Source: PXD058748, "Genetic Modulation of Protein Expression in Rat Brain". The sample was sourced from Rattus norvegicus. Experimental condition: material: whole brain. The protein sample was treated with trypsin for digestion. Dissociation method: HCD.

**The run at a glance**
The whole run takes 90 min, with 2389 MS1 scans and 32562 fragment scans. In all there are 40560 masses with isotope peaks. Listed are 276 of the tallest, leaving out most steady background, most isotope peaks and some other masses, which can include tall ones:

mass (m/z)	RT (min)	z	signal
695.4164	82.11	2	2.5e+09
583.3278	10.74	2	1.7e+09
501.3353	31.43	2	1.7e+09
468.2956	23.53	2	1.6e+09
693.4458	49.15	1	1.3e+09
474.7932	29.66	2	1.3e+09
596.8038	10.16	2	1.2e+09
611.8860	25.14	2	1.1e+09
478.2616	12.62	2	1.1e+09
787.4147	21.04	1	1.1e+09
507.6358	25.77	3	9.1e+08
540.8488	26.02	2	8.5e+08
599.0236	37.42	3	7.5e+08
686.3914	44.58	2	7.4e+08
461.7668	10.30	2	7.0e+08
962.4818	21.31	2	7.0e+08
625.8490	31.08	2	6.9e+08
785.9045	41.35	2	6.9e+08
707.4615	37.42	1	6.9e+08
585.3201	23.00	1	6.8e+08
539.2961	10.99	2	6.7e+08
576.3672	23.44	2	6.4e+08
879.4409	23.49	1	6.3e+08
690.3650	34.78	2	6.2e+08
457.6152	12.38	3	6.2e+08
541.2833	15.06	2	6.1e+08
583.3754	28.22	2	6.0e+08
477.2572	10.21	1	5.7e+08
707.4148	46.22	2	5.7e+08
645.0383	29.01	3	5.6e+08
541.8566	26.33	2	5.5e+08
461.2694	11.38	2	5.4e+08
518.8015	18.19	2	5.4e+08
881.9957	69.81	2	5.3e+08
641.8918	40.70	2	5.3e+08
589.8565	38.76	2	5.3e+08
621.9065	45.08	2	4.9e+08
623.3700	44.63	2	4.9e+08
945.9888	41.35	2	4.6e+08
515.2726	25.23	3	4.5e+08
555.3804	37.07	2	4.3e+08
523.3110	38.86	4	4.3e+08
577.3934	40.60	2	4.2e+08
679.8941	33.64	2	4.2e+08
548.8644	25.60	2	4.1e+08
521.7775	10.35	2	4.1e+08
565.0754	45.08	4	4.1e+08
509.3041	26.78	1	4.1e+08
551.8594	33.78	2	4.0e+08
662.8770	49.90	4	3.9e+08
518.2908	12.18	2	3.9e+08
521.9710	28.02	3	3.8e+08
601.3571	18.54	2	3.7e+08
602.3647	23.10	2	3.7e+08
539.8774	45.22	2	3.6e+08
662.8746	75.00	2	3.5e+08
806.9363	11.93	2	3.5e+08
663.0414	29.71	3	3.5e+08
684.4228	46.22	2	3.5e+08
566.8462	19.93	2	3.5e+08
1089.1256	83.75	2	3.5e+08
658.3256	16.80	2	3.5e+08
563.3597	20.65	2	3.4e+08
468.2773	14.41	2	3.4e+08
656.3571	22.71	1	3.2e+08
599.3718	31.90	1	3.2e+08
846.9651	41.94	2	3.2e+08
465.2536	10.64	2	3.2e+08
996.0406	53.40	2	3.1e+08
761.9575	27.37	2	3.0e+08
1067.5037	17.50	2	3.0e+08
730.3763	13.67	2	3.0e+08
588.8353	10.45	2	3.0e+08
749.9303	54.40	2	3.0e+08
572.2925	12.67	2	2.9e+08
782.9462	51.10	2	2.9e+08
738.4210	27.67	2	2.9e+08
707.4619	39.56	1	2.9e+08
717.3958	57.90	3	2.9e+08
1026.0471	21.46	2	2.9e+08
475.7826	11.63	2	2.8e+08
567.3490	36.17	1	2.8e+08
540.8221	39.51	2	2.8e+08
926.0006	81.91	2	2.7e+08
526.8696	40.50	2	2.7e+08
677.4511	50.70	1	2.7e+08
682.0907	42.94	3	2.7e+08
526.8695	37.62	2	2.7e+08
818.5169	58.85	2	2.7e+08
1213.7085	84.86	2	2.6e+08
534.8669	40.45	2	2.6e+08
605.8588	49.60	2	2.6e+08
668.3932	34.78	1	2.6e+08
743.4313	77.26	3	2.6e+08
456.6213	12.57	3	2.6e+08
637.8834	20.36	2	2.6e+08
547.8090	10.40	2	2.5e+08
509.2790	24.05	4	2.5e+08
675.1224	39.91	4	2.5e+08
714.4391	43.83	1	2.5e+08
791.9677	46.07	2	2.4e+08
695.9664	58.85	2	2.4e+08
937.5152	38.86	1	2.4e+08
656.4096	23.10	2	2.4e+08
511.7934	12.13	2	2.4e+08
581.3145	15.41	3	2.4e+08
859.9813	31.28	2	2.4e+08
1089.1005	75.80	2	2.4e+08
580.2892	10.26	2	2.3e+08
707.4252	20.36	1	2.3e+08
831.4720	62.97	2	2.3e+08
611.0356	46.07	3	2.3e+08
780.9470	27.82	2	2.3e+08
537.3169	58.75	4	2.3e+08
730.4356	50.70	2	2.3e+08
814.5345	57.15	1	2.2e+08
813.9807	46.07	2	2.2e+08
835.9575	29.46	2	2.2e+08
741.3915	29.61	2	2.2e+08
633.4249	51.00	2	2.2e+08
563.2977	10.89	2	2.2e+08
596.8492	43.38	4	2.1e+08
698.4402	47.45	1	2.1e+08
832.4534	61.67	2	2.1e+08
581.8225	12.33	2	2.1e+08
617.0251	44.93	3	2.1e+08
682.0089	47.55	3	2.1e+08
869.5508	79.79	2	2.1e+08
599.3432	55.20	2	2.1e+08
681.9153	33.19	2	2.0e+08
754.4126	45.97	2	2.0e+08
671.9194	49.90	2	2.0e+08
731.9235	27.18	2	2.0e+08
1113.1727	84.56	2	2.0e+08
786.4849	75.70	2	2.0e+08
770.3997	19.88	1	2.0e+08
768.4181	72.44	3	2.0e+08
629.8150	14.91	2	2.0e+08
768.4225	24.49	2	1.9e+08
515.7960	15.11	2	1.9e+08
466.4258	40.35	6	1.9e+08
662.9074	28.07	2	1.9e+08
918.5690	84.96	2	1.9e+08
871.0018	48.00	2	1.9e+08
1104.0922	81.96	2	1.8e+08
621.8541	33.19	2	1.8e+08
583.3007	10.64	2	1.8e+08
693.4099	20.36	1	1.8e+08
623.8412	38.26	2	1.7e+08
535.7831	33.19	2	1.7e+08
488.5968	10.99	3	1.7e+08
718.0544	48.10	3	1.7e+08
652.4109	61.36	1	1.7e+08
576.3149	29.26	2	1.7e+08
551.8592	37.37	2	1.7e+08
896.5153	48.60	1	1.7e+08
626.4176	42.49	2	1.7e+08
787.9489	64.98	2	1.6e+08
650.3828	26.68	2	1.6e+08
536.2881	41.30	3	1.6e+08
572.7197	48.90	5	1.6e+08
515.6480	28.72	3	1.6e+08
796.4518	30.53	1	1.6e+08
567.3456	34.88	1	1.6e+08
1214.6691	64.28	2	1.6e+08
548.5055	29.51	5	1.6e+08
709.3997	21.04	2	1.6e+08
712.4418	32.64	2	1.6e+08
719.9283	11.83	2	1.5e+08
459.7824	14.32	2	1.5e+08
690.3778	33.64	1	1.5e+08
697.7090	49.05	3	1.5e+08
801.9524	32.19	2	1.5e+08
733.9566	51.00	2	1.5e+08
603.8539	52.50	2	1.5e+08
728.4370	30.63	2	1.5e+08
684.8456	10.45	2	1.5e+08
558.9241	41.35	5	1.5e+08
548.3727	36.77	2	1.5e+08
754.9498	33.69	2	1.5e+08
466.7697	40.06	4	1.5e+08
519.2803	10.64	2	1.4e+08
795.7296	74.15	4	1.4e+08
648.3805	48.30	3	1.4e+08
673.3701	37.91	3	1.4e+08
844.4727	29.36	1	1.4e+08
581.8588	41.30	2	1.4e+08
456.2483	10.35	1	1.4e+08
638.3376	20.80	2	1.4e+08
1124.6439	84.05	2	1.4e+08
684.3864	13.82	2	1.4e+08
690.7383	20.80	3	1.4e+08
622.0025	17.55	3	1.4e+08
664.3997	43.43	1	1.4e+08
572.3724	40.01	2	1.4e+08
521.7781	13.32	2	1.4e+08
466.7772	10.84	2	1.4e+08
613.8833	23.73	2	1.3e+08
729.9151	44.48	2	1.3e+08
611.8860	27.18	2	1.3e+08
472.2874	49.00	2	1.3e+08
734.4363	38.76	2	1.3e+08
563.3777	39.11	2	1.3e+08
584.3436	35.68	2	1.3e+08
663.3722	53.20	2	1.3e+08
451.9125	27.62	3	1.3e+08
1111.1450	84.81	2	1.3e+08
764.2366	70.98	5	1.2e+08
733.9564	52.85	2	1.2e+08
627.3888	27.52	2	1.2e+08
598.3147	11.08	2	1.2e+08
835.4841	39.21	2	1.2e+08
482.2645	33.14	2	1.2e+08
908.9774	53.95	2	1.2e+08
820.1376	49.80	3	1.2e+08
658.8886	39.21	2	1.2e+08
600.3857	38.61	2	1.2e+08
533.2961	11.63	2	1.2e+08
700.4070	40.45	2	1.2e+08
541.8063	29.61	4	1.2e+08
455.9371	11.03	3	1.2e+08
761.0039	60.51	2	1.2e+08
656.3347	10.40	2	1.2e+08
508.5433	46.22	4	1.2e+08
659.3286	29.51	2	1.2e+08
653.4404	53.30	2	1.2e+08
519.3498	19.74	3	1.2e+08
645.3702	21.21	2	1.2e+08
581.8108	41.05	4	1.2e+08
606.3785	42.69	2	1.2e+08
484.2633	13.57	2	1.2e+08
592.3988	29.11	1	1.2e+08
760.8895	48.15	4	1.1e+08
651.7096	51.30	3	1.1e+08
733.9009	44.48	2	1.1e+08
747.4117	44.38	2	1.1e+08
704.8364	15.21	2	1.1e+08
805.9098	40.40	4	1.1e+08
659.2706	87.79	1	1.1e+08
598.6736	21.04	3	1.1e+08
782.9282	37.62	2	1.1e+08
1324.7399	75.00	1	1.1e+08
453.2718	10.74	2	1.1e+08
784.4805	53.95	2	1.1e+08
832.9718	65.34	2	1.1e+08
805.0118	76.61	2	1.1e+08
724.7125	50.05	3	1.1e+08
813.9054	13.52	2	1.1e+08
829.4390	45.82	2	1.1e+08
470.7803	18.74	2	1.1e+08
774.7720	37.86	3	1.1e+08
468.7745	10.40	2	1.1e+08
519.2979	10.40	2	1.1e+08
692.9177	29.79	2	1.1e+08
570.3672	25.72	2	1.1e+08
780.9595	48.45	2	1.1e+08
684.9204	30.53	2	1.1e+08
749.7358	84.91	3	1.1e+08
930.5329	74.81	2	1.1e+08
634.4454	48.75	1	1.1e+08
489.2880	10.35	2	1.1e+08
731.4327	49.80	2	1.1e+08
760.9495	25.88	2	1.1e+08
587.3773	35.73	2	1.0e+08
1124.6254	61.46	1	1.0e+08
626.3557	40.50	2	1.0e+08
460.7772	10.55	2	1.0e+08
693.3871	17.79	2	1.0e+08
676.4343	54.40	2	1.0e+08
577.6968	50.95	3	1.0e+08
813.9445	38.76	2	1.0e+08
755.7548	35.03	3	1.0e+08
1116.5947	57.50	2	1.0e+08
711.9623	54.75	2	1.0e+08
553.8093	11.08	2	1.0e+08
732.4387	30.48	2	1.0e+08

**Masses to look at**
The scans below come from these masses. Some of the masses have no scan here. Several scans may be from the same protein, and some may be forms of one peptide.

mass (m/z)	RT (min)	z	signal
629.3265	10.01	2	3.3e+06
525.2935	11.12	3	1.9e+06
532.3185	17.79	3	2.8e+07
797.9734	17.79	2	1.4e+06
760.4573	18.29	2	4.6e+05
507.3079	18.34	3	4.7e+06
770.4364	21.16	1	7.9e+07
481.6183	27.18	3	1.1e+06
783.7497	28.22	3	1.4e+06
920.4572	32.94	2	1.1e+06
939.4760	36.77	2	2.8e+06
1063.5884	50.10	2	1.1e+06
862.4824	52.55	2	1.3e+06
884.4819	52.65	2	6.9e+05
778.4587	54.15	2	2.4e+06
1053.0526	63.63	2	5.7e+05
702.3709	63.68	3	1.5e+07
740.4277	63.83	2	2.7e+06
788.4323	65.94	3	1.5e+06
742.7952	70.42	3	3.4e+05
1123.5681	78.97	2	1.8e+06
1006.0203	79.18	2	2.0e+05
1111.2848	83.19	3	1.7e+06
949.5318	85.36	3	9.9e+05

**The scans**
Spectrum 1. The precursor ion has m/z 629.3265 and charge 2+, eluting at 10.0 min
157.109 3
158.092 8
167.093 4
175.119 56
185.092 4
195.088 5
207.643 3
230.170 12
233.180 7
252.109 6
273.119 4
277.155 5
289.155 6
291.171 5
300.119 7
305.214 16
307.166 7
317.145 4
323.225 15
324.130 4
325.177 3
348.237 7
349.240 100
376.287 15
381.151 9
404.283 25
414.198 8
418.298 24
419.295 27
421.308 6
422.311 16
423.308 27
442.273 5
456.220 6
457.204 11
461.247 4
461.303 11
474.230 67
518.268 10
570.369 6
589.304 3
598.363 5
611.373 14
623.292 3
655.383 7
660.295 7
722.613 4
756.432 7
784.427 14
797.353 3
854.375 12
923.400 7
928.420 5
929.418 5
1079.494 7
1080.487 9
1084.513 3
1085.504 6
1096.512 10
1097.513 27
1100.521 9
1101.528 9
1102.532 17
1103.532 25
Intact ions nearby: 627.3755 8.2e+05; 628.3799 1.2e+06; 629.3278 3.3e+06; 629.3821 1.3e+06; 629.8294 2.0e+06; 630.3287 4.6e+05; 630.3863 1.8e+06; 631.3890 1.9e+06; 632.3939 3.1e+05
Best match: (+304.21)-VGHGEPSDR
Posterior probability: 99%
Other candidates: none
From: Hydroxysteroid dehydrogenase-like protein 2 (Hsdl2, Q4V8F9)
Identified fragments: 157.109 = y1-H2O; 158.092 = y1-NH3; 175.119 = y1; 252.109 = int. GHG; 273.119 = y2-NH3; 300.119 = int. PSD; 305.214 = intact tag; 324.130 = int. HGE; 376.287 = a1; 381.151 = int. GHGE; 404.283 = b1; 456.220 = y4-H2O; 457.204 = y4-NH3; 461.303 = b2; 474.230 = y4; 570.369 = a3; 598.363 = b3; 655.383 = b4; 660.295 = y6; 756.432 = a5; 784.427 = b5; 797.353 = y7; 854.375 = y8

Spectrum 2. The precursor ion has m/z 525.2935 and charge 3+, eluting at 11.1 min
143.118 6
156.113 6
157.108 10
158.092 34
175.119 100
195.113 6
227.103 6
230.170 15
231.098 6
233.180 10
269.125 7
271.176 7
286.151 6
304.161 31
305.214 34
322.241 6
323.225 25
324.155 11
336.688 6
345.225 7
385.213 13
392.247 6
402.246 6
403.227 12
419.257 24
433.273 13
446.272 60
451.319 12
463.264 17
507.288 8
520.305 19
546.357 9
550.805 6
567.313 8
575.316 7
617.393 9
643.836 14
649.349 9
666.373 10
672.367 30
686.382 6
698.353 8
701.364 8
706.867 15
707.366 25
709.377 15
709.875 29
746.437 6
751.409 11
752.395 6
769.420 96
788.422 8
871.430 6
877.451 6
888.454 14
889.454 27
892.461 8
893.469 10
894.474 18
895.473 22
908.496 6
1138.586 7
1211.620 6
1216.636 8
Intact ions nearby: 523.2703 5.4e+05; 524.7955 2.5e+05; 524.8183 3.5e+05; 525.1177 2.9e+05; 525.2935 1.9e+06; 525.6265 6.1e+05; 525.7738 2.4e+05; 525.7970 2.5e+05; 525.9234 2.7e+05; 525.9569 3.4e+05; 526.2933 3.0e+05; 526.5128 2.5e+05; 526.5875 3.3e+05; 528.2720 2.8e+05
Best match: (+304.21)-NTERPPETGLR
Posterior probability: 99%
Other candidates: none
From: non-specific serine/threonine protein kinase (Lmtk3, F1LSB5)
Identified fragments: 157.108 = y1-H2O; 158.092 = y1-NH3; 175.119 = y1; 195.113 = int. PP; 227.103 = int. PE; 231.098 = int. TE; 271.176 = y2-NH3; 286.151 = int. ER; 305.214 = intact tag; 324.155 = int. PPE; 336.688 = y6²⁺; 345.225 = y3; 385.213 = y7²⁺; 403.227 = b4²⁺; 419.257 = b1; 446.272 = y4; 463.264 = y8²⁺; 520.305 = b2; 575.316 = y5; 643.836 = b9²⁺; 649.349 = b3; 672.367 = y6; 751.409 = y7-H2O; 752.395 = y7-NH3; 769.420 = y7; 788.422 = b4-NH3; 908.496 = y8-NH3; 1138.586 = y10-NH3

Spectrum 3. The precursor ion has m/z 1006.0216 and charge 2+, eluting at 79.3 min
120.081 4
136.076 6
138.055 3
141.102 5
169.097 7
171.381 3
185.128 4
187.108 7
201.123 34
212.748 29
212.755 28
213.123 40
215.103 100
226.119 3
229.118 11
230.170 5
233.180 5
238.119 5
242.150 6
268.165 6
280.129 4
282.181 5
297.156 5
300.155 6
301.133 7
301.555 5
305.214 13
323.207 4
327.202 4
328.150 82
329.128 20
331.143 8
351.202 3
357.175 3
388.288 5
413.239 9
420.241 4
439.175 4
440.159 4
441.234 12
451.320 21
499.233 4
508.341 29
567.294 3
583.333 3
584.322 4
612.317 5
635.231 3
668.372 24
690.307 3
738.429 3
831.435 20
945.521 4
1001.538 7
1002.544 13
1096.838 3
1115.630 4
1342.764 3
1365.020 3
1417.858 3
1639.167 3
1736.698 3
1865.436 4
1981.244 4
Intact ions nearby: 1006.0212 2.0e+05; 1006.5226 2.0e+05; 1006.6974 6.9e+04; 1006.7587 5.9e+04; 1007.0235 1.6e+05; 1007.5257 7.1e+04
Best match: (+42.01)-AVDIQPAC(+57.02)LGLYC(+57.02)GK(+304.21)
Posterior probability: 99%
Other candidates: none
From: JNK1/MAPK8-associated membrane protein (Jkamp, A0ABK0LHK6)
Identified fragments: 136.076 = Imm-Y; 185.128 = a2; 213.123 = b2; 297.156 = int. QPA; 300.155 = a3; 305.214 = intact tag; 328.150 = b3; 329.128 = int. PAC(+57.02); 331.143 = int. C(+57.02)LG; 357.175 = int. DIQ; 413.239 = a4; 441.234 = b4; 451.320 = y1; 499.233 = int. PAC(+57.02)LG; 508.341 = y2; 612.317 = int. PAC(+57.02)LGL; 668.372 = y3; 831.435 = y4; 1001.538 = y6

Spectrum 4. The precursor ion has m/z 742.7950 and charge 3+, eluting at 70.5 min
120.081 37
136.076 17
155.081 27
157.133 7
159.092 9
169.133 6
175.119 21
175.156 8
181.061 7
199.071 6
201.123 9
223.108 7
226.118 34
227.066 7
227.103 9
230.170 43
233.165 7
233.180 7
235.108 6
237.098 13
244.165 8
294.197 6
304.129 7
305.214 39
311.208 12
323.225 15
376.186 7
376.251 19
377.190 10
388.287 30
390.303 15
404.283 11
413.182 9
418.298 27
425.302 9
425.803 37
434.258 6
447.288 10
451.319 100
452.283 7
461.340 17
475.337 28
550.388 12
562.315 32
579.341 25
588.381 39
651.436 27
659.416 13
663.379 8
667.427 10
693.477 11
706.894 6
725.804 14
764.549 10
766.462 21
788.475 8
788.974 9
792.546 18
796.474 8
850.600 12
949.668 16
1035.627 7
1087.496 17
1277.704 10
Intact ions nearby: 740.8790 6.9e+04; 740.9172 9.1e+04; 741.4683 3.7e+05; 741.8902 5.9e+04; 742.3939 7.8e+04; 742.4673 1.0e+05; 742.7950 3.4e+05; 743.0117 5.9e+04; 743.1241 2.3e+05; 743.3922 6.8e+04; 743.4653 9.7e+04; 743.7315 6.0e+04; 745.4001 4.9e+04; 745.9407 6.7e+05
Best match: (+304.21)-LK(+304.21)VPEWVDTVK(+304.21)
Posterior probability: 99%
Other candidates: none
From: Small ribosomal subunit protein eS19 (Rps19, P17074)
Identified fragments: 159.092 = Imm-W; 305.214 = intact tag; 390.303 = a1; 413.182 = int. PEW; 418.298 = b1; 425.803 = b2²⁺; 451.319 = y1; 475.337 = b3²⁺; 550.388 = y2; 588.381 = b5²⁺; 651.436 = y3; 766.462 = y4; 788.475 = b8²⁺; 788.974 = b8²⁺ iso1; 850.600 = b2; 949.668 = b3; 1277.704 = y8

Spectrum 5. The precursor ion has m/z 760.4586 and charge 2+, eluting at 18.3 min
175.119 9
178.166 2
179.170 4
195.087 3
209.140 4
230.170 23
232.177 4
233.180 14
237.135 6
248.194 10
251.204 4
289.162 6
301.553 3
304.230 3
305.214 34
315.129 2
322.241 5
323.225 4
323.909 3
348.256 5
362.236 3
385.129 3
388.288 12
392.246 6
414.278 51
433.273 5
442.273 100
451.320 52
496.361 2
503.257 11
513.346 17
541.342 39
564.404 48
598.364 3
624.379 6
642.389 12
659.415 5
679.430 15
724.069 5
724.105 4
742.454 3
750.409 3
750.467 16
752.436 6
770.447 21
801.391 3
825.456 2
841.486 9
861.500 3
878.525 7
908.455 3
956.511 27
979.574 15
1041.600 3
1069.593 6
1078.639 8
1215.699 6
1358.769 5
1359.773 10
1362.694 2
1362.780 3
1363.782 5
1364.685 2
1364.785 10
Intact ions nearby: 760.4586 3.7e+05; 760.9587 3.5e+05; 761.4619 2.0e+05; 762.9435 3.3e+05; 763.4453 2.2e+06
Best match: (+304.21)-HVTQADLK(+304.21)
Posterior probability: 99%
Other candidates: none
From: Mitochondrial Rho GTPase (Rhot1, A1L1L6)
Identified fragments: 305.214 = intact tag; 315.129 = int. QAD; 414.278 = a1; 442.273 = b1; 451.320 = y1; 513.346 = a2; 541.342 = b2; 564.404 = y2; 624.379 = b3-H2O; 642.389 = b3; 679.430 = y3; 742.454 = a4; 750.467 = y4; 752.436 = b4-H2O; 770.447 = b4; 841.486 = b5; 861.500 = y5-NH3; 878.525 = y5; 956.511 = b6; 979.574 = y6; 1041.600 = a7; 1069.593 = b7; 1078.639 = y7

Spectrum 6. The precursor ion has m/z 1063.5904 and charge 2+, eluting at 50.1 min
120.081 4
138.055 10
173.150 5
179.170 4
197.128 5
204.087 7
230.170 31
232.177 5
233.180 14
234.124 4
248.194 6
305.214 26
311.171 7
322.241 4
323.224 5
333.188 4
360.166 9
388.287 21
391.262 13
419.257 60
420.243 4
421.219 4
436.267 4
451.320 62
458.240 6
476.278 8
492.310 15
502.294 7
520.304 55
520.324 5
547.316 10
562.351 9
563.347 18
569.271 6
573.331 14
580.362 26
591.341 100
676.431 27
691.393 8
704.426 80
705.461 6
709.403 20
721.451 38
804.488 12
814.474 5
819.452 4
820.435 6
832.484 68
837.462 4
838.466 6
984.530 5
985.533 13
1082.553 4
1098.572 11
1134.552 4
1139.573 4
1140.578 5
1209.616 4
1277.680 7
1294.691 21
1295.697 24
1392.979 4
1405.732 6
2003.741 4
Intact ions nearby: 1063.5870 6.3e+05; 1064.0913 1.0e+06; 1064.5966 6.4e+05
Best match: (+304.21)-NTALQPVNFQEEK(+304.21)
Posterior probability: 99%
Other candidates: none
From: Inactive tyrosine-protein kinase PRAG1 (Prag1, D3ZMK9)
Identified fragments: 120.081 = Imm-F; 197.128 = int. PV; 305.214 = intact tag; 311.171 = int. PVN; 391.262 = a1; 419.257 = b1; 451.320 = y1; 458.240 = int. PVNF; 492.310 = a2; 502.294 = b2-H2O; 520.304 = b2; 562.351 = y2-H2O; 563.347 = a3; 573.331 = b3-H2O; 580.362 = y2; 591.341 = b3; 676.431 = a4; 691.393 = y3-H2O; 704.426 = b4; 709.403 = y3; 804.488 = a5; 814.474 = b5-H2O; 819.452 = y4-H2O; 820.435 = y4-NH3; 832.484 = b5; 837.462 = y4; 984.530 = y5; 1098.572 = y6; 1294.691 = y8; 1295.697 = y8 iso1; 1405.732 = y9-NH3

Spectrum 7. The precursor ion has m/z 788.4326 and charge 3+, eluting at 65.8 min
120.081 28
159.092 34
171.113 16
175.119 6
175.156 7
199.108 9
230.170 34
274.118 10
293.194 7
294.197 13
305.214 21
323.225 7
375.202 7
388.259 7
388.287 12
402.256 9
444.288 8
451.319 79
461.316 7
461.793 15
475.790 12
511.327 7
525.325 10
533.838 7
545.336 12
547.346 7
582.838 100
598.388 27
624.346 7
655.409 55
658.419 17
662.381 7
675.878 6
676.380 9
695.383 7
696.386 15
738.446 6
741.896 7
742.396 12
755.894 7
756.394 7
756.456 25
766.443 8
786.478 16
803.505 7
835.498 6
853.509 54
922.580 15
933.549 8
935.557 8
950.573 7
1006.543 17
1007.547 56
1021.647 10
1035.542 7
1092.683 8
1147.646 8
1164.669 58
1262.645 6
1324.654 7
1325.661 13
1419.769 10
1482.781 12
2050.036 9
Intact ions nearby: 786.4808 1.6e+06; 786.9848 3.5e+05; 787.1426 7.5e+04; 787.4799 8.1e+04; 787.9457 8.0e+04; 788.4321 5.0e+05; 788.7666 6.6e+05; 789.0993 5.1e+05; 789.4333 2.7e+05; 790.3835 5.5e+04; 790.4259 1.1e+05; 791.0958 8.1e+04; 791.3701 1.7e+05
Best match: (+304.21)-RTIQFVDWC(+57.02)PTGFK(+304.21)
Posterior probability: 99%
Other candidates: none
From: Tubulin alpha-1A chain (Tuba1a, P68370) (or a close relative)
Identified fragments: 120.081 = Imm-F; 159.092 = Imm-W; 171.113 = int. PT-CO; 199.108 = int. PT; 305.214 = intact tag; 375.202 = int. QFV; 402.256 = b4²⁺; 451.319 = y1; 461.316 = b1; 475.790 = b5²⁺; 525.325 = b6²⁺; 545.336 = b2-NH3; 582.838 = b7²⁺; 598.388 = y2; 655.409 = y3; 658.419 = b3-NH3; 675.878 = b8²⁺; 676.380 = b8²⁺ iso1; 738.446 = y4-H2O; 755.894 = b9²⁺; 756.394 = b9²⁺ iso1; 756.456 = y4; 786.478 = b4-NH3; 803.505 = b4; 835.498 = y5-H2O; 853.509 = y5; 922.580 = a5; 933.549 = b5-NH3; 950.573 = b5; 1147.646 = b7-NH3; 1164.669 = b7

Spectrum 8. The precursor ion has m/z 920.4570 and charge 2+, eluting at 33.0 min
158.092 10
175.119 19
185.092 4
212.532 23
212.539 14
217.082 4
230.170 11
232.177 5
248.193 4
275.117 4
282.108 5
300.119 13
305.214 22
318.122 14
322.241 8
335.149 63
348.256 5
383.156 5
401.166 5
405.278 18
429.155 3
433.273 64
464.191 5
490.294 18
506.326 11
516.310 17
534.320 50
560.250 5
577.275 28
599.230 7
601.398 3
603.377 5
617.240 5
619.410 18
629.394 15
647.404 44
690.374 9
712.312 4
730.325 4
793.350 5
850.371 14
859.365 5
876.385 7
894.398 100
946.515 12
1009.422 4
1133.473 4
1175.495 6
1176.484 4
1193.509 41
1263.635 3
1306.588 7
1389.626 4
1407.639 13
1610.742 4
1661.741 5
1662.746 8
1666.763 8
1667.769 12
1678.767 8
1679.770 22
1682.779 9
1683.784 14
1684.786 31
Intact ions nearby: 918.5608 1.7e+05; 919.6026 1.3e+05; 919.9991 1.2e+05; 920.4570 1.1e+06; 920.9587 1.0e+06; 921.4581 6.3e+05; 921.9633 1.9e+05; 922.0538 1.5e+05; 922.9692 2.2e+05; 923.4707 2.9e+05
Best match: (+304.21)-QTLPSDTSELEC(+57.02)R
Posterior probability: 99%
Other candidates: none
From: Wiskott-Aldrich syndrome protein family member (Wasf2, Q5FWU0)
Identified fragments: 158.092 = y1-NH3; 175.119 = y1; 185.092 = int. PS; 217.082 = int. DT; 282.108 = int. PSD-H2O; 300.119 = int. PSD; 305.214 = intact tag; 318.122 = y2-NH3; 335.149 = y2; 401.166 = int. PSDT; 405.278 = a1; 433.273 = b1; 464.191 = y3; 506.326 = a2; 516.310 = b2-H2O; 534.320 = b2; 560.250 = y4-NH3; 577.275 = y4; 617.240 = int. PSDTSE; 619.410 = a3; 629.394 = b3-H2O; 647.404 = b3; 793.350 = y6; 876.385 = y7-H2O; 894.398 = y7; 946.515 = b6; 1009.422 = y8; 1175.495 = y10-H2O; 1176.484 = y10-NH3; 1193.509 = y10; 1263.635 = b9; 1306.588 = y11; 1389.626 = y12-H2O; 1407.639 = y12

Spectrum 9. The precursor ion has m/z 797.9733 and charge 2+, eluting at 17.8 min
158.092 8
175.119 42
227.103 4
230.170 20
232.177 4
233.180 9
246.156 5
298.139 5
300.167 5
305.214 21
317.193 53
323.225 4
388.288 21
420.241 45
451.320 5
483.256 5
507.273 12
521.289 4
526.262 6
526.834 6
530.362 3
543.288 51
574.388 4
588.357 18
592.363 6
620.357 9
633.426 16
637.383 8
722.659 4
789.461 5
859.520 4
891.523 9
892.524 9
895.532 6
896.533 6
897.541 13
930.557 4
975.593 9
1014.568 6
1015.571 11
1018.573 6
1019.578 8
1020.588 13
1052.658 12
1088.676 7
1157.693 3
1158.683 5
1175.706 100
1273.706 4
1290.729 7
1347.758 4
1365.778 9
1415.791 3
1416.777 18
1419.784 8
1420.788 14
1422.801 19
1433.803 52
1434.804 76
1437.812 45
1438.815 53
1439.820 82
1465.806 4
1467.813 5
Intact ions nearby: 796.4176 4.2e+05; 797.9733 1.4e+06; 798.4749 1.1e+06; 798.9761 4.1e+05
Best match: (+304.21)-DSLK(+304.21)PEAAR
Posterior probability: 99%
Other candidates: none
From: Thimet oligopeptidase (Thop1, P24155)
Identified fragments: 158.092 = y1-NH3; 175.119 = y1; 246.156 = y2; 298.139 = int. PEA; 300.167 = y3-NH3; 305.214 = intact tag; 317.193 = y3; 420.241 = b1; 507.273 = b2; 526.262 = y5-NH3; 526.834 = b4²⁺; 543.288 = y5; 588.357 = y8²⁺; 592.363 = a3; 620.357 = b3; 633.426 = int. SLK(+304.21); 789.461 = prec-NH3²⁺; 975.593 = y6; 1052.658 = b4; 1088.676 = y7; 1157.693 = y8-H2O; 1158.683 = y8-NH3; 1175.706 = y8

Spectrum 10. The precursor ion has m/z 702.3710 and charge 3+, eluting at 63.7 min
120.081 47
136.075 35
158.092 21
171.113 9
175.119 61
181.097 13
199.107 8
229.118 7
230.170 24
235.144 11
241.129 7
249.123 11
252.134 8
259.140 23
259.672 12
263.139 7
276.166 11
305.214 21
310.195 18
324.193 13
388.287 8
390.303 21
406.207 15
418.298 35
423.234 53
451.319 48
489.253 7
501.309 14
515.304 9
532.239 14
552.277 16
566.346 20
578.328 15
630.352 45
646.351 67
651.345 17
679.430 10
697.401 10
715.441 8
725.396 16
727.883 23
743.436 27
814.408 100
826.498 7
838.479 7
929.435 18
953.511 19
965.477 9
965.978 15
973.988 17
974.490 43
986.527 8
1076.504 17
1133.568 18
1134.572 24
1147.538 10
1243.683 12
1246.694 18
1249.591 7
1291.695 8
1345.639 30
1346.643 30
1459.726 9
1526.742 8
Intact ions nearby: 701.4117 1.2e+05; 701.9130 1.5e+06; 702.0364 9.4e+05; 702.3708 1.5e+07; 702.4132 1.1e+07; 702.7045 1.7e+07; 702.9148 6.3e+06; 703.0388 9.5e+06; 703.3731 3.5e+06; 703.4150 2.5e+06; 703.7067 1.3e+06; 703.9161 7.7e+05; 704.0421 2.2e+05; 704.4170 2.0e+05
Best match: (+304.21)-GRELPTAFDYVEFTR
Posterior probability: 99%
Other candidates: none
From: Spectrin alpha chain, non-erythrocytic 1 (Sptan1, P16086)
Identified fragments: 120.081 = Imm-F; 136.075 = Imm-Y; 158.092 = y1-NH3; 171.113 = int. PT-CO; 175.119 = y1; 181.097 = int. PT-H2O; 199.107 = int. PT; 229.118 = int. VE; 235.144 = int. YV-CO; 249.123 = int. FT; 259.140 = y2-NH3; 259.672 = b2²⁺; 263.139 = int. YV; 276.166 = y2; 305.214 = intact tag; 324.193 = b3²⁺; 406.207 = y3-NH3; 423.234 = y3; 501.309 = b2-NH3; 515.304 = b7²⁺; 532.239 = int. PTAFD; 552.277 = y4; 630.352 = b3-NH3; 646.351 = b9²⁺; 651.345 = y5; 727.883 = b10²⁺; 743.436 = b4-NH3; 814.408 = y6; 929.435 = y7; 1076.504 = y8; 1147.538 = y9; 1291.695 = b9; 1345.639 = y11; 1346.643 = y11 iso1

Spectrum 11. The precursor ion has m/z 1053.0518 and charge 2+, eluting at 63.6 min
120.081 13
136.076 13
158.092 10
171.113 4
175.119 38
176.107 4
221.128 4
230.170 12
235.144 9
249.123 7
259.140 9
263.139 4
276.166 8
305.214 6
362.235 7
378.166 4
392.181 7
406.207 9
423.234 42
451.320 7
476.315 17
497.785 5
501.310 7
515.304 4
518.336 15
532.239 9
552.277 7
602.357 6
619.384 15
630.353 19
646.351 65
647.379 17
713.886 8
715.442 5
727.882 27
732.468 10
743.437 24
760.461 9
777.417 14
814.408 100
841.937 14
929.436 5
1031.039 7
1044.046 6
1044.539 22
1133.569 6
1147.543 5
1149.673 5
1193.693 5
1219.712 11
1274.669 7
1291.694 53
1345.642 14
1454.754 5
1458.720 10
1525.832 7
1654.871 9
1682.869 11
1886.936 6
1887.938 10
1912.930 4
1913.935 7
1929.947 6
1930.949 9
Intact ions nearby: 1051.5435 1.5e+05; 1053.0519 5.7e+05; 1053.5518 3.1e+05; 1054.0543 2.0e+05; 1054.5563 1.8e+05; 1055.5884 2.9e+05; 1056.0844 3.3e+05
The same neutral mass as scan 10, at another charge and at about the same time. Shared peaks include that scan's y1, y2, y3, y4, y6, y7, y9 and y11.
Best match: (+304.21)-GRELPTAFDYVEFTR
Posterior probability: 99%
Other candidates: none
From: Spectrin alpha chain, non-erythrocytic 1 (Sptan1, P16086)
Identified fragments: 120.081 = Imm-F; 136.076 = Imm-Y; 158.092 = y1-NH3; 175.119 = y1; 221.128 = int. FT-CO; 235.144 = int. YV-CO; 249.123 = int. FT; 259.140 = y2-NH3; 263.139 = int. YV; 276.166 = y2; 305.214 = intact tag; 362.235 = b1; 378.166 = int. DYV; 392.181 = int. YVE; 406.207 = y3-NH3; 423.234 = y3; 501.310 = b2-NH3; 515.304 = b7²⁺; 518.336 = b2; 532.239 = int. PTAFD; 552.277 = y4; 619.384 = a3; 630.353 = b3-NH3; 646.351 = b9²⁺; 647.379 = b3; 727.882 = b10²⁺; 732.468 = a4; 743.437 = b4-NH3; 760.461 = b4; 777.417 = b11²⁺; 814.408 = y6; 841.937 = b12²⁺; 929.436 = y7; 1044.046 = prec-H2O²⁺; 1044.539 = prec-NH3²⁺; 1147.543 = y9; 1274.669 = b9-NH3; 1291.694 = b9; 1345.642 = y11; 1454.754 = b10; 1458.720 = y12; 1654.871 = a12; 1682.869 = b12

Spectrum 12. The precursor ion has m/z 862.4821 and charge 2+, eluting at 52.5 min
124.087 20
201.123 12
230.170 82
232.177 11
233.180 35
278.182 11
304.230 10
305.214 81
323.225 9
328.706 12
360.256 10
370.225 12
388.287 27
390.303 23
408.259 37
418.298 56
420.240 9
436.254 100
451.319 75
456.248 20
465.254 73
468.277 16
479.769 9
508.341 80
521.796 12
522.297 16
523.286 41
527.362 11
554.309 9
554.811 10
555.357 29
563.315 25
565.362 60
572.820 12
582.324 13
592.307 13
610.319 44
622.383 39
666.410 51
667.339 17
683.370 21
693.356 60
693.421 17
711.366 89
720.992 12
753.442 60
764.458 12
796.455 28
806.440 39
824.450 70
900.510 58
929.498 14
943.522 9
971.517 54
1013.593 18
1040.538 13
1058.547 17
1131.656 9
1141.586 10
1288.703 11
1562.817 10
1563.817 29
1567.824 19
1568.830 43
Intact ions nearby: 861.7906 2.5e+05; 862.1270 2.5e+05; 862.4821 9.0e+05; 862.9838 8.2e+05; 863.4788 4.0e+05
Best match: (+304.21)-MSSTIFSTGGK(+304.21)
Posterior probability: 99%
Other candidates: none
From: Serine/threonine-protein kinase PAK 2 (Pak2, Q64303)
Identified fragments: 305.214 = intact tag; 408.259 = a1; 436.254 = b1; 451.319 = y1; 508.341 = y2; 523.286 = b2; 565.362 = y3; 582.324 = a3; 592.307 = b3-H2O; 610.319 = b3; 666.410 = y4; 683.370 = a4; 693.356 = b4-H2O; 711.366 = b4; 753.442 = y5; 796.455 = a5; 806.440 = b5-H2O; 824.450 = b5; 900.510 = y6; 943.522 = a6; 971.517 = b6; 1013.593 = y7; 1040.538 = b7-H2O; 1058.547 = b7; 1141.586 = b8-H2O; 1288.703 = y10
Apparently also in the isolation window: (+304.21)-LHTTGDLTMDTDLTAANGK(+304.21) [z=3] - 555.357 = b2; 622.383 = y3; 693.421 = y4; 764.458 = y5; 929.498 = b6

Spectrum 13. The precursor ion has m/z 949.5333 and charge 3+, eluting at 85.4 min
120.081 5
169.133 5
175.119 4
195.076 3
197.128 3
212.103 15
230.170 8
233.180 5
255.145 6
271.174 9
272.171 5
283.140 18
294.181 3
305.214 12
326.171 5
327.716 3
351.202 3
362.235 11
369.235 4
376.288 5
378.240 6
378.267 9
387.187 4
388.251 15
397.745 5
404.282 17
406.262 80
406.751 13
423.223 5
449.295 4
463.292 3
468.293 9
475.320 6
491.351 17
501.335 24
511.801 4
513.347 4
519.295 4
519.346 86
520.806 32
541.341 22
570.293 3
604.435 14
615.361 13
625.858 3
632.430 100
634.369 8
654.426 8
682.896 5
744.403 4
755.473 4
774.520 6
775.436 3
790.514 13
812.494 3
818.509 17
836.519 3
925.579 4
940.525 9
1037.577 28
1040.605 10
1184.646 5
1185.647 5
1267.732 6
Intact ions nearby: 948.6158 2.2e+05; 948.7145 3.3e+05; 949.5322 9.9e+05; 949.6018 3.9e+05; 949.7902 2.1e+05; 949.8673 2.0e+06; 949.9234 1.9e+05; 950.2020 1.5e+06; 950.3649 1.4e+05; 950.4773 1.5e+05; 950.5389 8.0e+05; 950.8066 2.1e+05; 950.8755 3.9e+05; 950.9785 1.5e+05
Best match: (+304.21)-VHLTGIDINPNALFPPVEFPVPR
Posterior probability: 99%
Other candidates: none
From: Fatty acid synthase (Fasn, P12785)
Identified fragments: 120.081 = Imm-F; 175.119 = y1; 255.145 = y2-NH3; 271.174 = b2²⁺; 272.171 = y2; 283.140 = int. PNA; 294.181 = int. PPV; 305.214 = intact tag; 326.171 = int. PVE; 327.716 = b3²⁺; 369.235 = b4-H2O²⁺; 376.288 = a1; 378.240 = b4²⁺; 387.187 = int. TGID; 397.745 = b5-H2O²⁺; 404.282 = b1; 406.751 = b5²⁺; 423.223 = int. PPVE; 463.292 = b6²⁺; 468.293 = y4; 511.801 = b7-H2O²⁺; 513.347 = a2; 519.295 = y9²⁺; 520.806 = b7²⁺; 541.341 = b2; 570.293 = int. PPVEF; 615.361 = y5; 625.858 = b9-NH3²⁺; 634.369 = b9²⁺; 654.426 = b3; 682.896 = b10²⁺; 744.403 = y6; 755.473 = b4; 775.436 = b12²⁺; 812.494 = b5; 925.579 = b6; 940.525 = y8; 1037.577 = y9; 1040.605 = b7; 1184.646 = y10; 1185.647 = y10 iso1; 1267.732 = b9

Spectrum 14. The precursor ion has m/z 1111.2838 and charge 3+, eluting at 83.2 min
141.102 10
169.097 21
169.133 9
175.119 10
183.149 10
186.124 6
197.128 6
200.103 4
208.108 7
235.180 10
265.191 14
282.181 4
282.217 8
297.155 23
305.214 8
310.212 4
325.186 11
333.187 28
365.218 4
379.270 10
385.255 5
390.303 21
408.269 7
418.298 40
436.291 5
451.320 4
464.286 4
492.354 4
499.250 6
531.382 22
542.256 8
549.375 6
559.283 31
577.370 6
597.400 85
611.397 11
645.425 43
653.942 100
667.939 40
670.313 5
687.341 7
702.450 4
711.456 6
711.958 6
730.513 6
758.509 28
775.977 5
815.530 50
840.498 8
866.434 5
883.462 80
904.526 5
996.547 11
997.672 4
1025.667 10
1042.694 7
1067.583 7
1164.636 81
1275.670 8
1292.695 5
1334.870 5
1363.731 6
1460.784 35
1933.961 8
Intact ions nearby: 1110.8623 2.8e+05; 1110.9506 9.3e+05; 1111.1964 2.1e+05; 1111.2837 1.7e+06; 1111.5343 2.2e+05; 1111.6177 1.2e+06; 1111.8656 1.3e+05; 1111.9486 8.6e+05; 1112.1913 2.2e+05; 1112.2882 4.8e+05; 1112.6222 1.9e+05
Best match: (+304.21)-IINLGPIM(+15.99)LISEEQPAQPALPVQPEGTR
Posterior probability: 99%
Other candidates: none
From: Type 2 phosphatidylinositol 4,5-bisphosphate 4-phosphatase (Pip4p2, Q4V888)
Identified fragments: 141.102 = int. PA-CO; 169.097 = int. PA; 169.133 = int. PV-CO; 175.119 = y1; 197.128 = int. PV; 200.103 = int. AQ; 282.181 = int. PAL; 297.155 = int. QPA; 305.214 = intact tag; 310.212 = int. LPV; 325.186 = int. PVQ; 333.187 = y3; 390.303 = a1; 418.298 = b1; 531.382 = b2; 542.256 = y5-NH3; 559.283 = y5; 645.425 = b3; 670.313 = y6-NH3; 687.341 = y6; 730.513 = a4; 758.509 = b4; 815.530 = b5; 866.434 = y8-NH3; 883.462 = y8; 996.547 = y9; 997.672 = a7; 1025.667 = b7; 1067.583 = y10; 1164.636 = y11; 1275.670 = y12-NH3; 1292.695 = y12; 1334.870 = b10-CH4SO; 1363.731 = y13; 1460.784 = y14; 1933.961 = y18

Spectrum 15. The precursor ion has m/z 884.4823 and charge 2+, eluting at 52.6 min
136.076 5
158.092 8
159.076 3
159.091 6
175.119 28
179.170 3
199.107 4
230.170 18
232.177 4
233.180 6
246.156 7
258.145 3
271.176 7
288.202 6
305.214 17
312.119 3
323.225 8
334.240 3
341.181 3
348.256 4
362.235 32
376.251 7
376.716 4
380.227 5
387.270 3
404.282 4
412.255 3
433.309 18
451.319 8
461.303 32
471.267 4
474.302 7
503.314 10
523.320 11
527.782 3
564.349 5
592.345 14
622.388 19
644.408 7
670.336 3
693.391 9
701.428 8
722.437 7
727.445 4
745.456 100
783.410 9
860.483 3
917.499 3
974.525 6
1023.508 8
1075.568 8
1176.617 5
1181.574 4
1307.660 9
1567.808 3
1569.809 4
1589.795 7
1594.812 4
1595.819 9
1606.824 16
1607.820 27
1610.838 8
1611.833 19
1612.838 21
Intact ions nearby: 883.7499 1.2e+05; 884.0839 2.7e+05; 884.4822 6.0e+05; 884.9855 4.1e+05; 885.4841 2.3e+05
Best match: (+304.21)-GVMTTGGDTGLSVIR
Posterior probability: 99%
Other candidates: none
From: Nuclear pore membrane glycoprotein 210 (Nup210, P11654)
Identified fragments: 158.092 = y1-NH3; 159.076 = int. TG; 175.119 = y1; 258.145 = int. GLS; 271.176 = y2-NH3; 288.202 = y2; 305.214 = intact tag; 334.240 = a1; 362.235 = b1; 387.270 = y3; 433.309 = a2; 461.303 = b2; 474.302 = y4; 564.349 = a3; 592.345 = b3; 644.408 = y6; 693.391 = b4; 727.445 = y7-H2O; 745.456 = y7; 860.483 = y8; 917.499 = y9; 974.525 = y10; 1023.508 = b8; 1075.568 = y11; 1176.617 = y12; 1181.574 = b10; 1307.660 = y13

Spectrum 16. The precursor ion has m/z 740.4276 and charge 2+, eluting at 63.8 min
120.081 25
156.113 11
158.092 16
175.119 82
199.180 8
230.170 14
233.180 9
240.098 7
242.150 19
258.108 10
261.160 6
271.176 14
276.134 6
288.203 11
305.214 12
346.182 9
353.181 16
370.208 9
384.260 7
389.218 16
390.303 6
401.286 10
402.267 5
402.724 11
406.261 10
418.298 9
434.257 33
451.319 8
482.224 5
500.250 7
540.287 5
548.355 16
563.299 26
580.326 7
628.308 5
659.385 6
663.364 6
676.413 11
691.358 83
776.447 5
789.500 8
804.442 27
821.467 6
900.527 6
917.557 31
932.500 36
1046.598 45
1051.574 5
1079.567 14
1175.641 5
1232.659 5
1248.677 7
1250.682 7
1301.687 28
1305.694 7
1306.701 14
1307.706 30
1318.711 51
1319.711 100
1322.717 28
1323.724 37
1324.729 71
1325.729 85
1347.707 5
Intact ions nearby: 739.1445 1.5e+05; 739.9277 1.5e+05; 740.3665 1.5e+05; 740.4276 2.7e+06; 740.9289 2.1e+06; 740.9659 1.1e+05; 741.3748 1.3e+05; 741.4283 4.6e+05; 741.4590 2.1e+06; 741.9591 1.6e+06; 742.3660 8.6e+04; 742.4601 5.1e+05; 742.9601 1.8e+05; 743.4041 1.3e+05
Best match: (+304.21)-EEQLQFLIR
Posterior probability: 99%
Other candidates: none
From: Phosphatidate cytidylyltransferase 1 (Cds1, O35052)
Identified fragments: 120.081 = Imm-F; 158.092 = y1-NH3; 175.119 = y1; 240.098 = int. EQ-H2O; 242.150 = int. QL; 258.108 = int. EQ; 261.160 = int. FL; 271.176 = y2-NH3; 276.134 = int. QF; 288.203 = y2; 305.214 = intact tag; 370.208 = int. QLQ; 384.260 = y3-NH3; 389.218 = int. LQF; 401.286 = y3; 406.261 = a1; 434.257 = b1; 548.355 = y4; 563.299 = b2; 659.385 = y5-NH3; 663.364 = a3; 676.413 = y5; 691.358 = b3; 776.447 = a4; 789.500 = y6; 804.442 = b4; 900.527 = y7-NH3; 917.557 = y7; 932.500 = b5; 1046.598 = y8; 1051.574 = a6; 1079.567 = b6

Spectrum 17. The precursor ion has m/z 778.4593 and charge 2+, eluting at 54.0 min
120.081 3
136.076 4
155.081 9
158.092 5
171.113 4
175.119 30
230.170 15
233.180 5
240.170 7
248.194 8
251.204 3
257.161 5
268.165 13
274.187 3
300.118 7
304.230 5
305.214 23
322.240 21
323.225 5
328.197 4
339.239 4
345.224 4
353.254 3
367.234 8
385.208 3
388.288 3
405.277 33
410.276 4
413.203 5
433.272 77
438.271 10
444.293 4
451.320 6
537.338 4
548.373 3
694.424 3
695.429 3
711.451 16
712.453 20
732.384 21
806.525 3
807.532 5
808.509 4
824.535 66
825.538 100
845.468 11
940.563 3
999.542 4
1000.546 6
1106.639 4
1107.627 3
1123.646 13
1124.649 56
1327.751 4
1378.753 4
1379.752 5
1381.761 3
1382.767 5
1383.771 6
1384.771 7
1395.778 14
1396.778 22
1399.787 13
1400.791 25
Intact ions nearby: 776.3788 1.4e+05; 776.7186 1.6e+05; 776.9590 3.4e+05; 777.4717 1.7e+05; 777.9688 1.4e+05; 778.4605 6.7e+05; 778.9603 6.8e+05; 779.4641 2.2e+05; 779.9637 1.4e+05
Best match: (+304.21)-QPSDLPGIVAVR
Posterior probability: 99%
Other candidates: none
From: Calpain-5 (Capn5, Q8R4C0)
Identified fragments: 158.092 = y1-NH3; 175.119 = y1; 257.161 = y2-NH3; 268.165 = int. LPG; 274.187 = y2; 300.118 = int. PSD; 305.214 = intact tag; 328.197 = y3-NH3; 345.224 = y3; 367.234 = int. PGIV; 405.277 = a1; 413.203 = int. PSDL; 433.272 = b1; 438.271 = int. PGIVA; 444.293 = y4; 537.338 = int. PGIVAV; 694.424 = y7-NH3; 711.451 = y7; 732.384 = b4; 824.535 = y8; 845.468 = b5; 999.542 = b7; 1123.646 = y11

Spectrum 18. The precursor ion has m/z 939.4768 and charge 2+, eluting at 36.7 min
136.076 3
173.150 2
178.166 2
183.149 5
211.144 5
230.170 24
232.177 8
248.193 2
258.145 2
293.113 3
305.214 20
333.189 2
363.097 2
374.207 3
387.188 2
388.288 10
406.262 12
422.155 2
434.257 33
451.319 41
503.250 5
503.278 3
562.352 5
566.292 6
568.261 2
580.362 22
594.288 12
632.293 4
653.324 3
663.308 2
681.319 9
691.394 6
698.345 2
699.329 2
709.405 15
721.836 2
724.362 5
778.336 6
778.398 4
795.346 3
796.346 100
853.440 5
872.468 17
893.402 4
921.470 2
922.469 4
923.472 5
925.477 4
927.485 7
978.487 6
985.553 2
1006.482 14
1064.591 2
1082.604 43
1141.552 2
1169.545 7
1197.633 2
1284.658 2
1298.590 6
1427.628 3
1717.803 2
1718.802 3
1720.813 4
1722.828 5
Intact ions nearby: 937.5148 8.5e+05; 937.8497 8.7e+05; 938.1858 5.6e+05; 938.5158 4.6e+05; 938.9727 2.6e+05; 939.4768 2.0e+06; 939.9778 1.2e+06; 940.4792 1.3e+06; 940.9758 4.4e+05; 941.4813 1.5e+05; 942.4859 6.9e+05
Best match: (+304.21)-EC(+57.02)SDPLYEEK(+304.21)
Posterior probability: 99%
Other candidates: none
From: Thrombospondin type-1 domain-containing protein 7A (Thsd7a, F1MA97)
Identified fragments: 136.076 = Imm-Y; 183.149 = int. PL-CO; 211.144 = int. PL; 293.113 = int. YE; 305.214 = intact tag; 363.097 = int. C(+57.02)SD; 374.207 = int. PLY; 406.262 = a1; 422.155 = int. YEE; 434.257 = b1; 451.319 = y1; 503.250 = int. PLYE; 562.352 = y2-H2O; 566.292 = a2; 580.362 = y2; 594.288 = b2; 632.293 = int. PLYEE; 653.324 = a3; 663.308 = b3-H2O; 681.319 = b3; 691.394 = y3-H2O; 709.405 = y3; 778.336 = b4-H2O; 796.346 = b4; 872.468 = y4; 893.402 = b5; 978.487 = a6; 985.553 = y5; 1006.482 = b6; 1064.591 = y6-H2O; 1082.604 = y6; 1141.552 = a7; 1169.545 = b7; 1197.633 = y7; 1284.658 = y8; 1298.590 = b8; 1427.628 = b9

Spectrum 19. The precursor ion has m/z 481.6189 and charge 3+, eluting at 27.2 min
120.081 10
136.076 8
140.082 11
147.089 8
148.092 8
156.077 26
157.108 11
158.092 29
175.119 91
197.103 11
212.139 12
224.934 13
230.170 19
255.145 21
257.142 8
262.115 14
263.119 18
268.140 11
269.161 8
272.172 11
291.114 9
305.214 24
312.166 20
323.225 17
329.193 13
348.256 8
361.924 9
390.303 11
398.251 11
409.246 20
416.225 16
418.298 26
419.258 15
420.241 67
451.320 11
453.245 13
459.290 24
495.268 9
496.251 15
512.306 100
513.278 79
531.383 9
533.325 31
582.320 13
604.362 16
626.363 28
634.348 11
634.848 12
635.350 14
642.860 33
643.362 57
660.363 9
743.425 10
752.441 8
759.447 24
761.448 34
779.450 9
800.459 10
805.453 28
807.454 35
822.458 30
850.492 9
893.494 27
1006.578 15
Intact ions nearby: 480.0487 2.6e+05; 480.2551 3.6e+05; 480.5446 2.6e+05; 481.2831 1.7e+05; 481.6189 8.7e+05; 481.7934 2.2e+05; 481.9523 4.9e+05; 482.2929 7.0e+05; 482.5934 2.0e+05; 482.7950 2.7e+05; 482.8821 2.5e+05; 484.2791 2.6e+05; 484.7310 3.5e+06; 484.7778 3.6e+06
Best match: (+304.21)-DLAGRLPSGPR
Posterior probability: 99%
Other candidates: none
From: Prohibitin-2 (Phb2, Q5XIH7)
Identified fragments: 157.108 = y1-H2O; 158.092 = y1-NH3; 175.119 = y1; 255.145 = y2-NH3; 257.142 = y5²⁺; 272.172 = y2; 305.214 = intact tag; 312.166 = y3-NH3; 329.193 = y3; 398.251 = int. LAGR; 409.246 = b5²⁺; 416.225 = y4; 420.241 = b1; 495.268 = y5-H2O; 496.251 = y5-NH3; 512.306 = y10²⁺; 513.278 = y5; 533.325 = b2; 604.362 = b3; 626.363 = y6; 800.459 = b5-NH3; 822.458 = y8-NH3; 893.494 = y9-NH3; 1006.578 = y10-NH3

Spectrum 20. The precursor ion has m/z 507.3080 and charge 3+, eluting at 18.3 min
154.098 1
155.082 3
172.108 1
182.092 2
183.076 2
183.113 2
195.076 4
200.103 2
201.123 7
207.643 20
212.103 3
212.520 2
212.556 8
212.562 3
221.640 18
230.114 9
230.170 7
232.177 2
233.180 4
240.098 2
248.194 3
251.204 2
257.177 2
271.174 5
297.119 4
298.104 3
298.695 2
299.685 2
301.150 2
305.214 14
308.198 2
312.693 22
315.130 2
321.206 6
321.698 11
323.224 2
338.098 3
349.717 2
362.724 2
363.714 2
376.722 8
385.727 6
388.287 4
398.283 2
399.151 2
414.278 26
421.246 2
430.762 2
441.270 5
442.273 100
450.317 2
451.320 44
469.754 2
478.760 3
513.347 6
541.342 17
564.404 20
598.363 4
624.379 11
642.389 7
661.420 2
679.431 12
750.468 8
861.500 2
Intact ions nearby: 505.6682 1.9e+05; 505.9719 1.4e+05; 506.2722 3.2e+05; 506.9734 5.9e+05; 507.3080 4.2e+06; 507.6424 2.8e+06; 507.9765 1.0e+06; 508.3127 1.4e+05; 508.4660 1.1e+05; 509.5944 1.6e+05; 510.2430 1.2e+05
The same neutral mass as scan 5, in a different charge state and at about the same time. The peaks in common include that scan's b1, b2, b3, y1, y2, y3 and y4.
Best match: (+304.21)-HVTQADLK(+304.21)
Posterior probability: 99%
Other candidates: none
From: Mitochondrial Rho GTPase (Rhot1, A1L1L6)
Identified fragments: 172.108 = int. QA-CO; 183.113 = int. VT-H2O; 200.103 = int. QA; 201.123 = int. VT; 212.103 = int. TQ-H2O; 221.640 = b1²⁺; 230.114 = int. TQ; 271.174 = b2²⁺; 301.150 = int. TQA; 305.214 = intact tag; 312.693 = b3-H2O²⁺; 315.130 = int. QAD; 321.698 = b3²⁺; 376.722 = b4-H2O²⁺; 385.727 = b4²⁺; 414.278 = a1; 421.246 = b5²⁺; 430.762 = y5-H2O²⁺; 442.273 = b1; 451.320 = y1; 469.754 = b6-H2O²⁺; 478.760 = b6²⁺; 513.347 = a2; 541.342 = b2; 564.404 = y2; 624.379 = b3-H2O; 642.389 = b3; 661.420 = y3-H2O; 679.431 = y3; 750.468 = y4; 861.500 = y5-NH3

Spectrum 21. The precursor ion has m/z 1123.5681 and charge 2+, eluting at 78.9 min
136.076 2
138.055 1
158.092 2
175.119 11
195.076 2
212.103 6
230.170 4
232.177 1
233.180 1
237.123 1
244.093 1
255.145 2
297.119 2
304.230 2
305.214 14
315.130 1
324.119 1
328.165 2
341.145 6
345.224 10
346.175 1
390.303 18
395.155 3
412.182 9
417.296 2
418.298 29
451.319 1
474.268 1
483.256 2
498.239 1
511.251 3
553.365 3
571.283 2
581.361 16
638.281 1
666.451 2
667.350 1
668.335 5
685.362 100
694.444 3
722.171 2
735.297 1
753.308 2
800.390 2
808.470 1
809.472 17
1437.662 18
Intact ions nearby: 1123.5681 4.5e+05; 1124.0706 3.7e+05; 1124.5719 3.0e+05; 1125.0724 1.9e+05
Best match: (+304.21)-IYIDPFTYEDPNEAVR
Posterior probability: 99%
Other candidates: none
From: receptor protein-tyrosine kinase (Ephb2, F1MAJ0)
Identified fragments: 136.076 = Imm-Y; 158.092 = y1-NH3; 175.119 = y1; 212.103 = int. PN; 244.093 = int. NE; 297.119 = int. NEA-H2O; 305.214 = intact tag; 315.130 = int. NEA; 328.165 = int. PFT-H2O; 341.145 = int. PNE; 345.224 = y3; 346.175 = int. PFT; 390.303 = a1; 412.182 = int. PNEA; 418.298 = b1; 474.268 = y4; 511.251 = int. PNEAV; 553.365 = a2; 571.283 = y5-NH3; 581.361 = b2; 638.281 = int. PFTYE; 666.451 = a3; 667.350 = y6-H2O; 668.335 = y6-NH3; 685.362 = y6; 694.444 = b3; 753.308 = int. PFTYED; 800.390 = y7; 809.472 = b4; 1437.662 = y12

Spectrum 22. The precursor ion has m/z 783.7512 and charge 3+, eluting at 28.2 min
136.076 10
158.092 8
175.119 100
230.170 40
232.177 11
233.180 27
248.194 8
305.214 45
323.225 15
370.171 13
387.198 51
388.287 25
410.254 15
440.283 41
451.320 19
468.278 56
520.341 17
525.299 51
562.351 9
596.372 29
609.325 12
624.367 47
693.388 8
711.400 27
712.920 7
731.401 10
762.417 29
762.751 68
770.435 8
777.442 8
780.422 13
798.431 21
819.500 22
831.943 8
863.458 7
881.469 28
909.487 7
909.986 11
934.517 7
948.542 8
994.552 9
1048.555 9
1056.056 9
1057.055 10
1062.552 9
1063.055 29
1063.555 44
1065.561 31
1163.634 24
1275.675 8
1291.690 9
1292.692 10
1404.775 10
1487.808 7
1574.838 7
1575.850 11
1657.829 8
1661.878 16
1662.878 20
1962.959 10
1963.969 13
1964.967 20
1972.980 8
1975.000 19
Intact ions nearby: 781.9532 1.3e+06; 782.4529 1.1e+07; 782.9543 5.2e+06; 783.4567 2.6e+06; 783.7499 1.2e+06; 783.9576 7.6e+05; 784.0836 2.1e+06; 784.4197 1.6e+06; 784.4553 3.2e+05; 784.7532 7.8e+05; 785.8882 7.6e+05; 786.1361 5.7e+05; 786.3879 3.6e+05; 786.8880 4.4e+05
Best match: (+304.21)-YGVSSM(+15.99)IQSQEK(+304.21)PDR
Posterior probability: 99%
Other candidates: none
From: Aspartate--tRNA ligase, cytoplasmic (Dars1, P15178)
Identified fragments: 136.076 = Imm-Y; 158.092 = y1-NH3; 175.119 = y1; 305.214 = intact tag; 370.171 = y3-NH3; 387.198 = y3; 410.254 = y4²⁺; 440.283 = a1; 468.278 = b1; 525.299 = b2; 562.351 = int. EK(+304.21); 596.372 = a3; 624.367 = b3; 693.388 = b4-H2O; 711.400 = b4; 762.417 = prec-CH4SO³⁺; 762.751 = prec-CH4SO³⁺ iso1; 770.435 = a5; 777.442 = int. SQEK(+304.21); 780.422 = b5-H2O; 798.431 = b5; 819.500 = y4; 881.469 = b6-CH4SO; 948.542 = y5; 994.552 = b7-CH4SO; 1163.634 = y7; 1291.690 = y8; 1292.692 = y8 iso1; 1404.775 = y9; 1487.808 = y10-CH4SO; 1574.838 = y11-CH4SO; 1575.850 = y11-CH4SO iso1; 1661.878 = y12-CH4SO; 1662.878 = y12-CH4SO iso1

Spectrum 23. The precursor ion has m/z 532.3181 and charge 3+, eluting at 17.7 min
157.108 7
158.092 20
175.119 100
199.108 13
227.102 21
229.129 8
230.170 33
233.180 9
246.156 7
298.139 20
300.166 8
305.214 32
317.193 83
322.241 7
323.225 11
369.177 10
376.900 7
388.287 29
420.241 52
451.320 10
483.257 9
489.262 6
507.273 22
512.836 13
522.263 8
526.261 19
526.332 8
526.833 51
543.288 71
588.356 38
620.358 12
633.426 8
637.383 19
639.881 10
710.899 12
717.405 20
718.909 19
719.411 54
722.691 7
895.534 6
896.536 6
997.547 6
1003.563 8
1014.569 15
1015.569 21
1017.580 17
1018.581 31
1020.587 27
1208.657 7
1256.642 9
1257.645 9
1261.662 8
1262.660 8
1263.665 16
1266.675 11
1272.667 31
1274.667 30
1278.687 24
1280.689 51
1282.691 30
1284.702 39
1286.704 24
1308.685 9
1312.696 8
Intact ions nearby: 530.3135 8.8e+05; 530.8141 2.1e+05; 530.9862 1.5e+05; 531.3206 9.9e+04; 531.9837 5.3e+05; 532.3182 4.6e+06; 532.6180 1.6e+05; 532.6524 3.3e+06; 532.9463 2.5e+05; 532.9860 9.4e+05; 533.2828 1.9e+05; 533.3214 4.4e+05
The same neutral mass as scan 9, in a different charge state and at about the same time. Shared peaks include scan 9's b2, b3, b4²⁺, y1, y2, y3, y5 and y8²⁺.
Best match: (+304.21)-DSLK(+304.21)PEAAR
Posterior probability: 99%
Other candidates: none
From: Thimet oligopeptidase (Thop1, P24155)
Identified fragments: 157.108 = y1-H2O; 158.092 = y1-NH3; 175.119 = y1; 229.129 = y2-NH3; 246.156 = y2; 298.139 = int. PEA; 300.166 = y3-NH3; 305.214 = intact tag; 317.193 = y3; 369.177 = int. PEAA; 420.241 = b1; 489.262 = b2-H2O; 507.273 = b2; 526.261 = y5-NH3; 526.833 = b4²⁺; 543.288 = y5; 588.356 = y8²⁺; 620.358 = b3; 633.426 = int. SLK(+304.21); 639.881 = b6²⁺

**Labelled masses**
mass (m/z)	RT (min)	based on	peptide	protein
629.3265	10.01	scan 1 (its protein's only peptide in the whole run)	(+304.21)-VGHGEPSDR	Hsdl2 (rests on one peptide)
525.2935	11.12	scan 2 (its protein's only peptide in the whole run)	(+304.21)-NTERPPETGLR	Lmtk3 (rests on one peptide)
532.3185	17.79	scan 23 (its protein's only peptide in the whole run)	(+304.21)-DSLK(+304.21)PEAAR	Thop1 (rests on one peptide)
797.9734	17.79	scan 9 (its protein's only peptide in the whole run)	(+304.21)-DSLK(+304.21)PEAAR	Thop1 (rests on one peptide)
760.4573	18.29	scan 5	(+304.21)-HVTQADLK(+304.21)	Rhot1
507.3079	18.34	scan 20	(+304.21)-HVTQADLK(+304.21)	Rhot1
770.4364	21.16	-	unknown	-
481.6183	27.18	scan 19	(+304.21)-DLAGRLPSGPR	Phb2
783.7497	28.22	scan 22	(+304.21)-YGVSSM(+15.99)IQSQEK(+304.21)PDR	Dars1
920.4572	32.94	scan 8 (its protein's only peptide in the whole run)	(+304.21)-QTLPSDTSELEC(+57.02)R	Wasf2 (rests on one peptide)
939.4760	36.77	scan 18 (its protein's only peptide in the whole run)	(+304.21)-EC(+57.02)SDPLYEEK(+304.21)	Thsd7a (rests on one peptide)
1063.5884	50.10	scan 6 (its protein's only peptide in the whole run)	(+304.21)-NTALQPVNFQEEK(+304.21)	Prag1 (rests on one peptide)
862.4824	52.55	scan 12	(+304.21)-MSSTIFSTGGK(+304.21)	Pak2
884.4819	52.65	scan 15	(+304.21)-GVMTTGGDTGLSVIR	Nup210
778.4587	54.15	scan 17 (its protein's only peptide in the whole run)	(+304.21)-QPSDLPGIVAVR	Capn5 (rests on one peptide)
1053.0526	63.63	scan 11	(+304.21)-GRELPTAFDYVEFTR	Sptan1
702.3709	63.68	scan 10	(+304.21)-GRELPTAFDYVEFTR	Sptan1
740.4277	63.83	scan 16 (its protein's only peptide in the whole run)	(+304.21)-EEQLQFLIR	Cds1 (rests on one peptide)
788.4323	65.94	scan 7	(+304.21)-RTIQFVDWC(+57.02)PTGFK(+304.21)	Tuba1a (or a close relative)
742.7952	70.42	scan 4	(+304.21)-LK(+304.21)VPEWVDTVK(+304.21)	Rps19
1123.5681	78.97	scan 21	(+304.21)-IYIDPFTYEDPNEAVR	Ephb2
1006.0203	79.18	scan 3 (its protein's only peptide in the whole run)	(+42.01)-AVDIQPAC(+57.02)LGLYC(+57.02)GK(+304.21)	Jkamp (rests on one peptide)
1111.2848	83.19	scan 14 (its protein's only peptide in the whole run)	(+304.21)-IINLGPIM(+15.99)LISEEQPAQPALPVQPEGTR	Pip4p2 (rests on one peptide)
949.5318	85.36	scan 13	(+304.21)-VHLTGIDINPNALFPPVEFPVPR	Fasn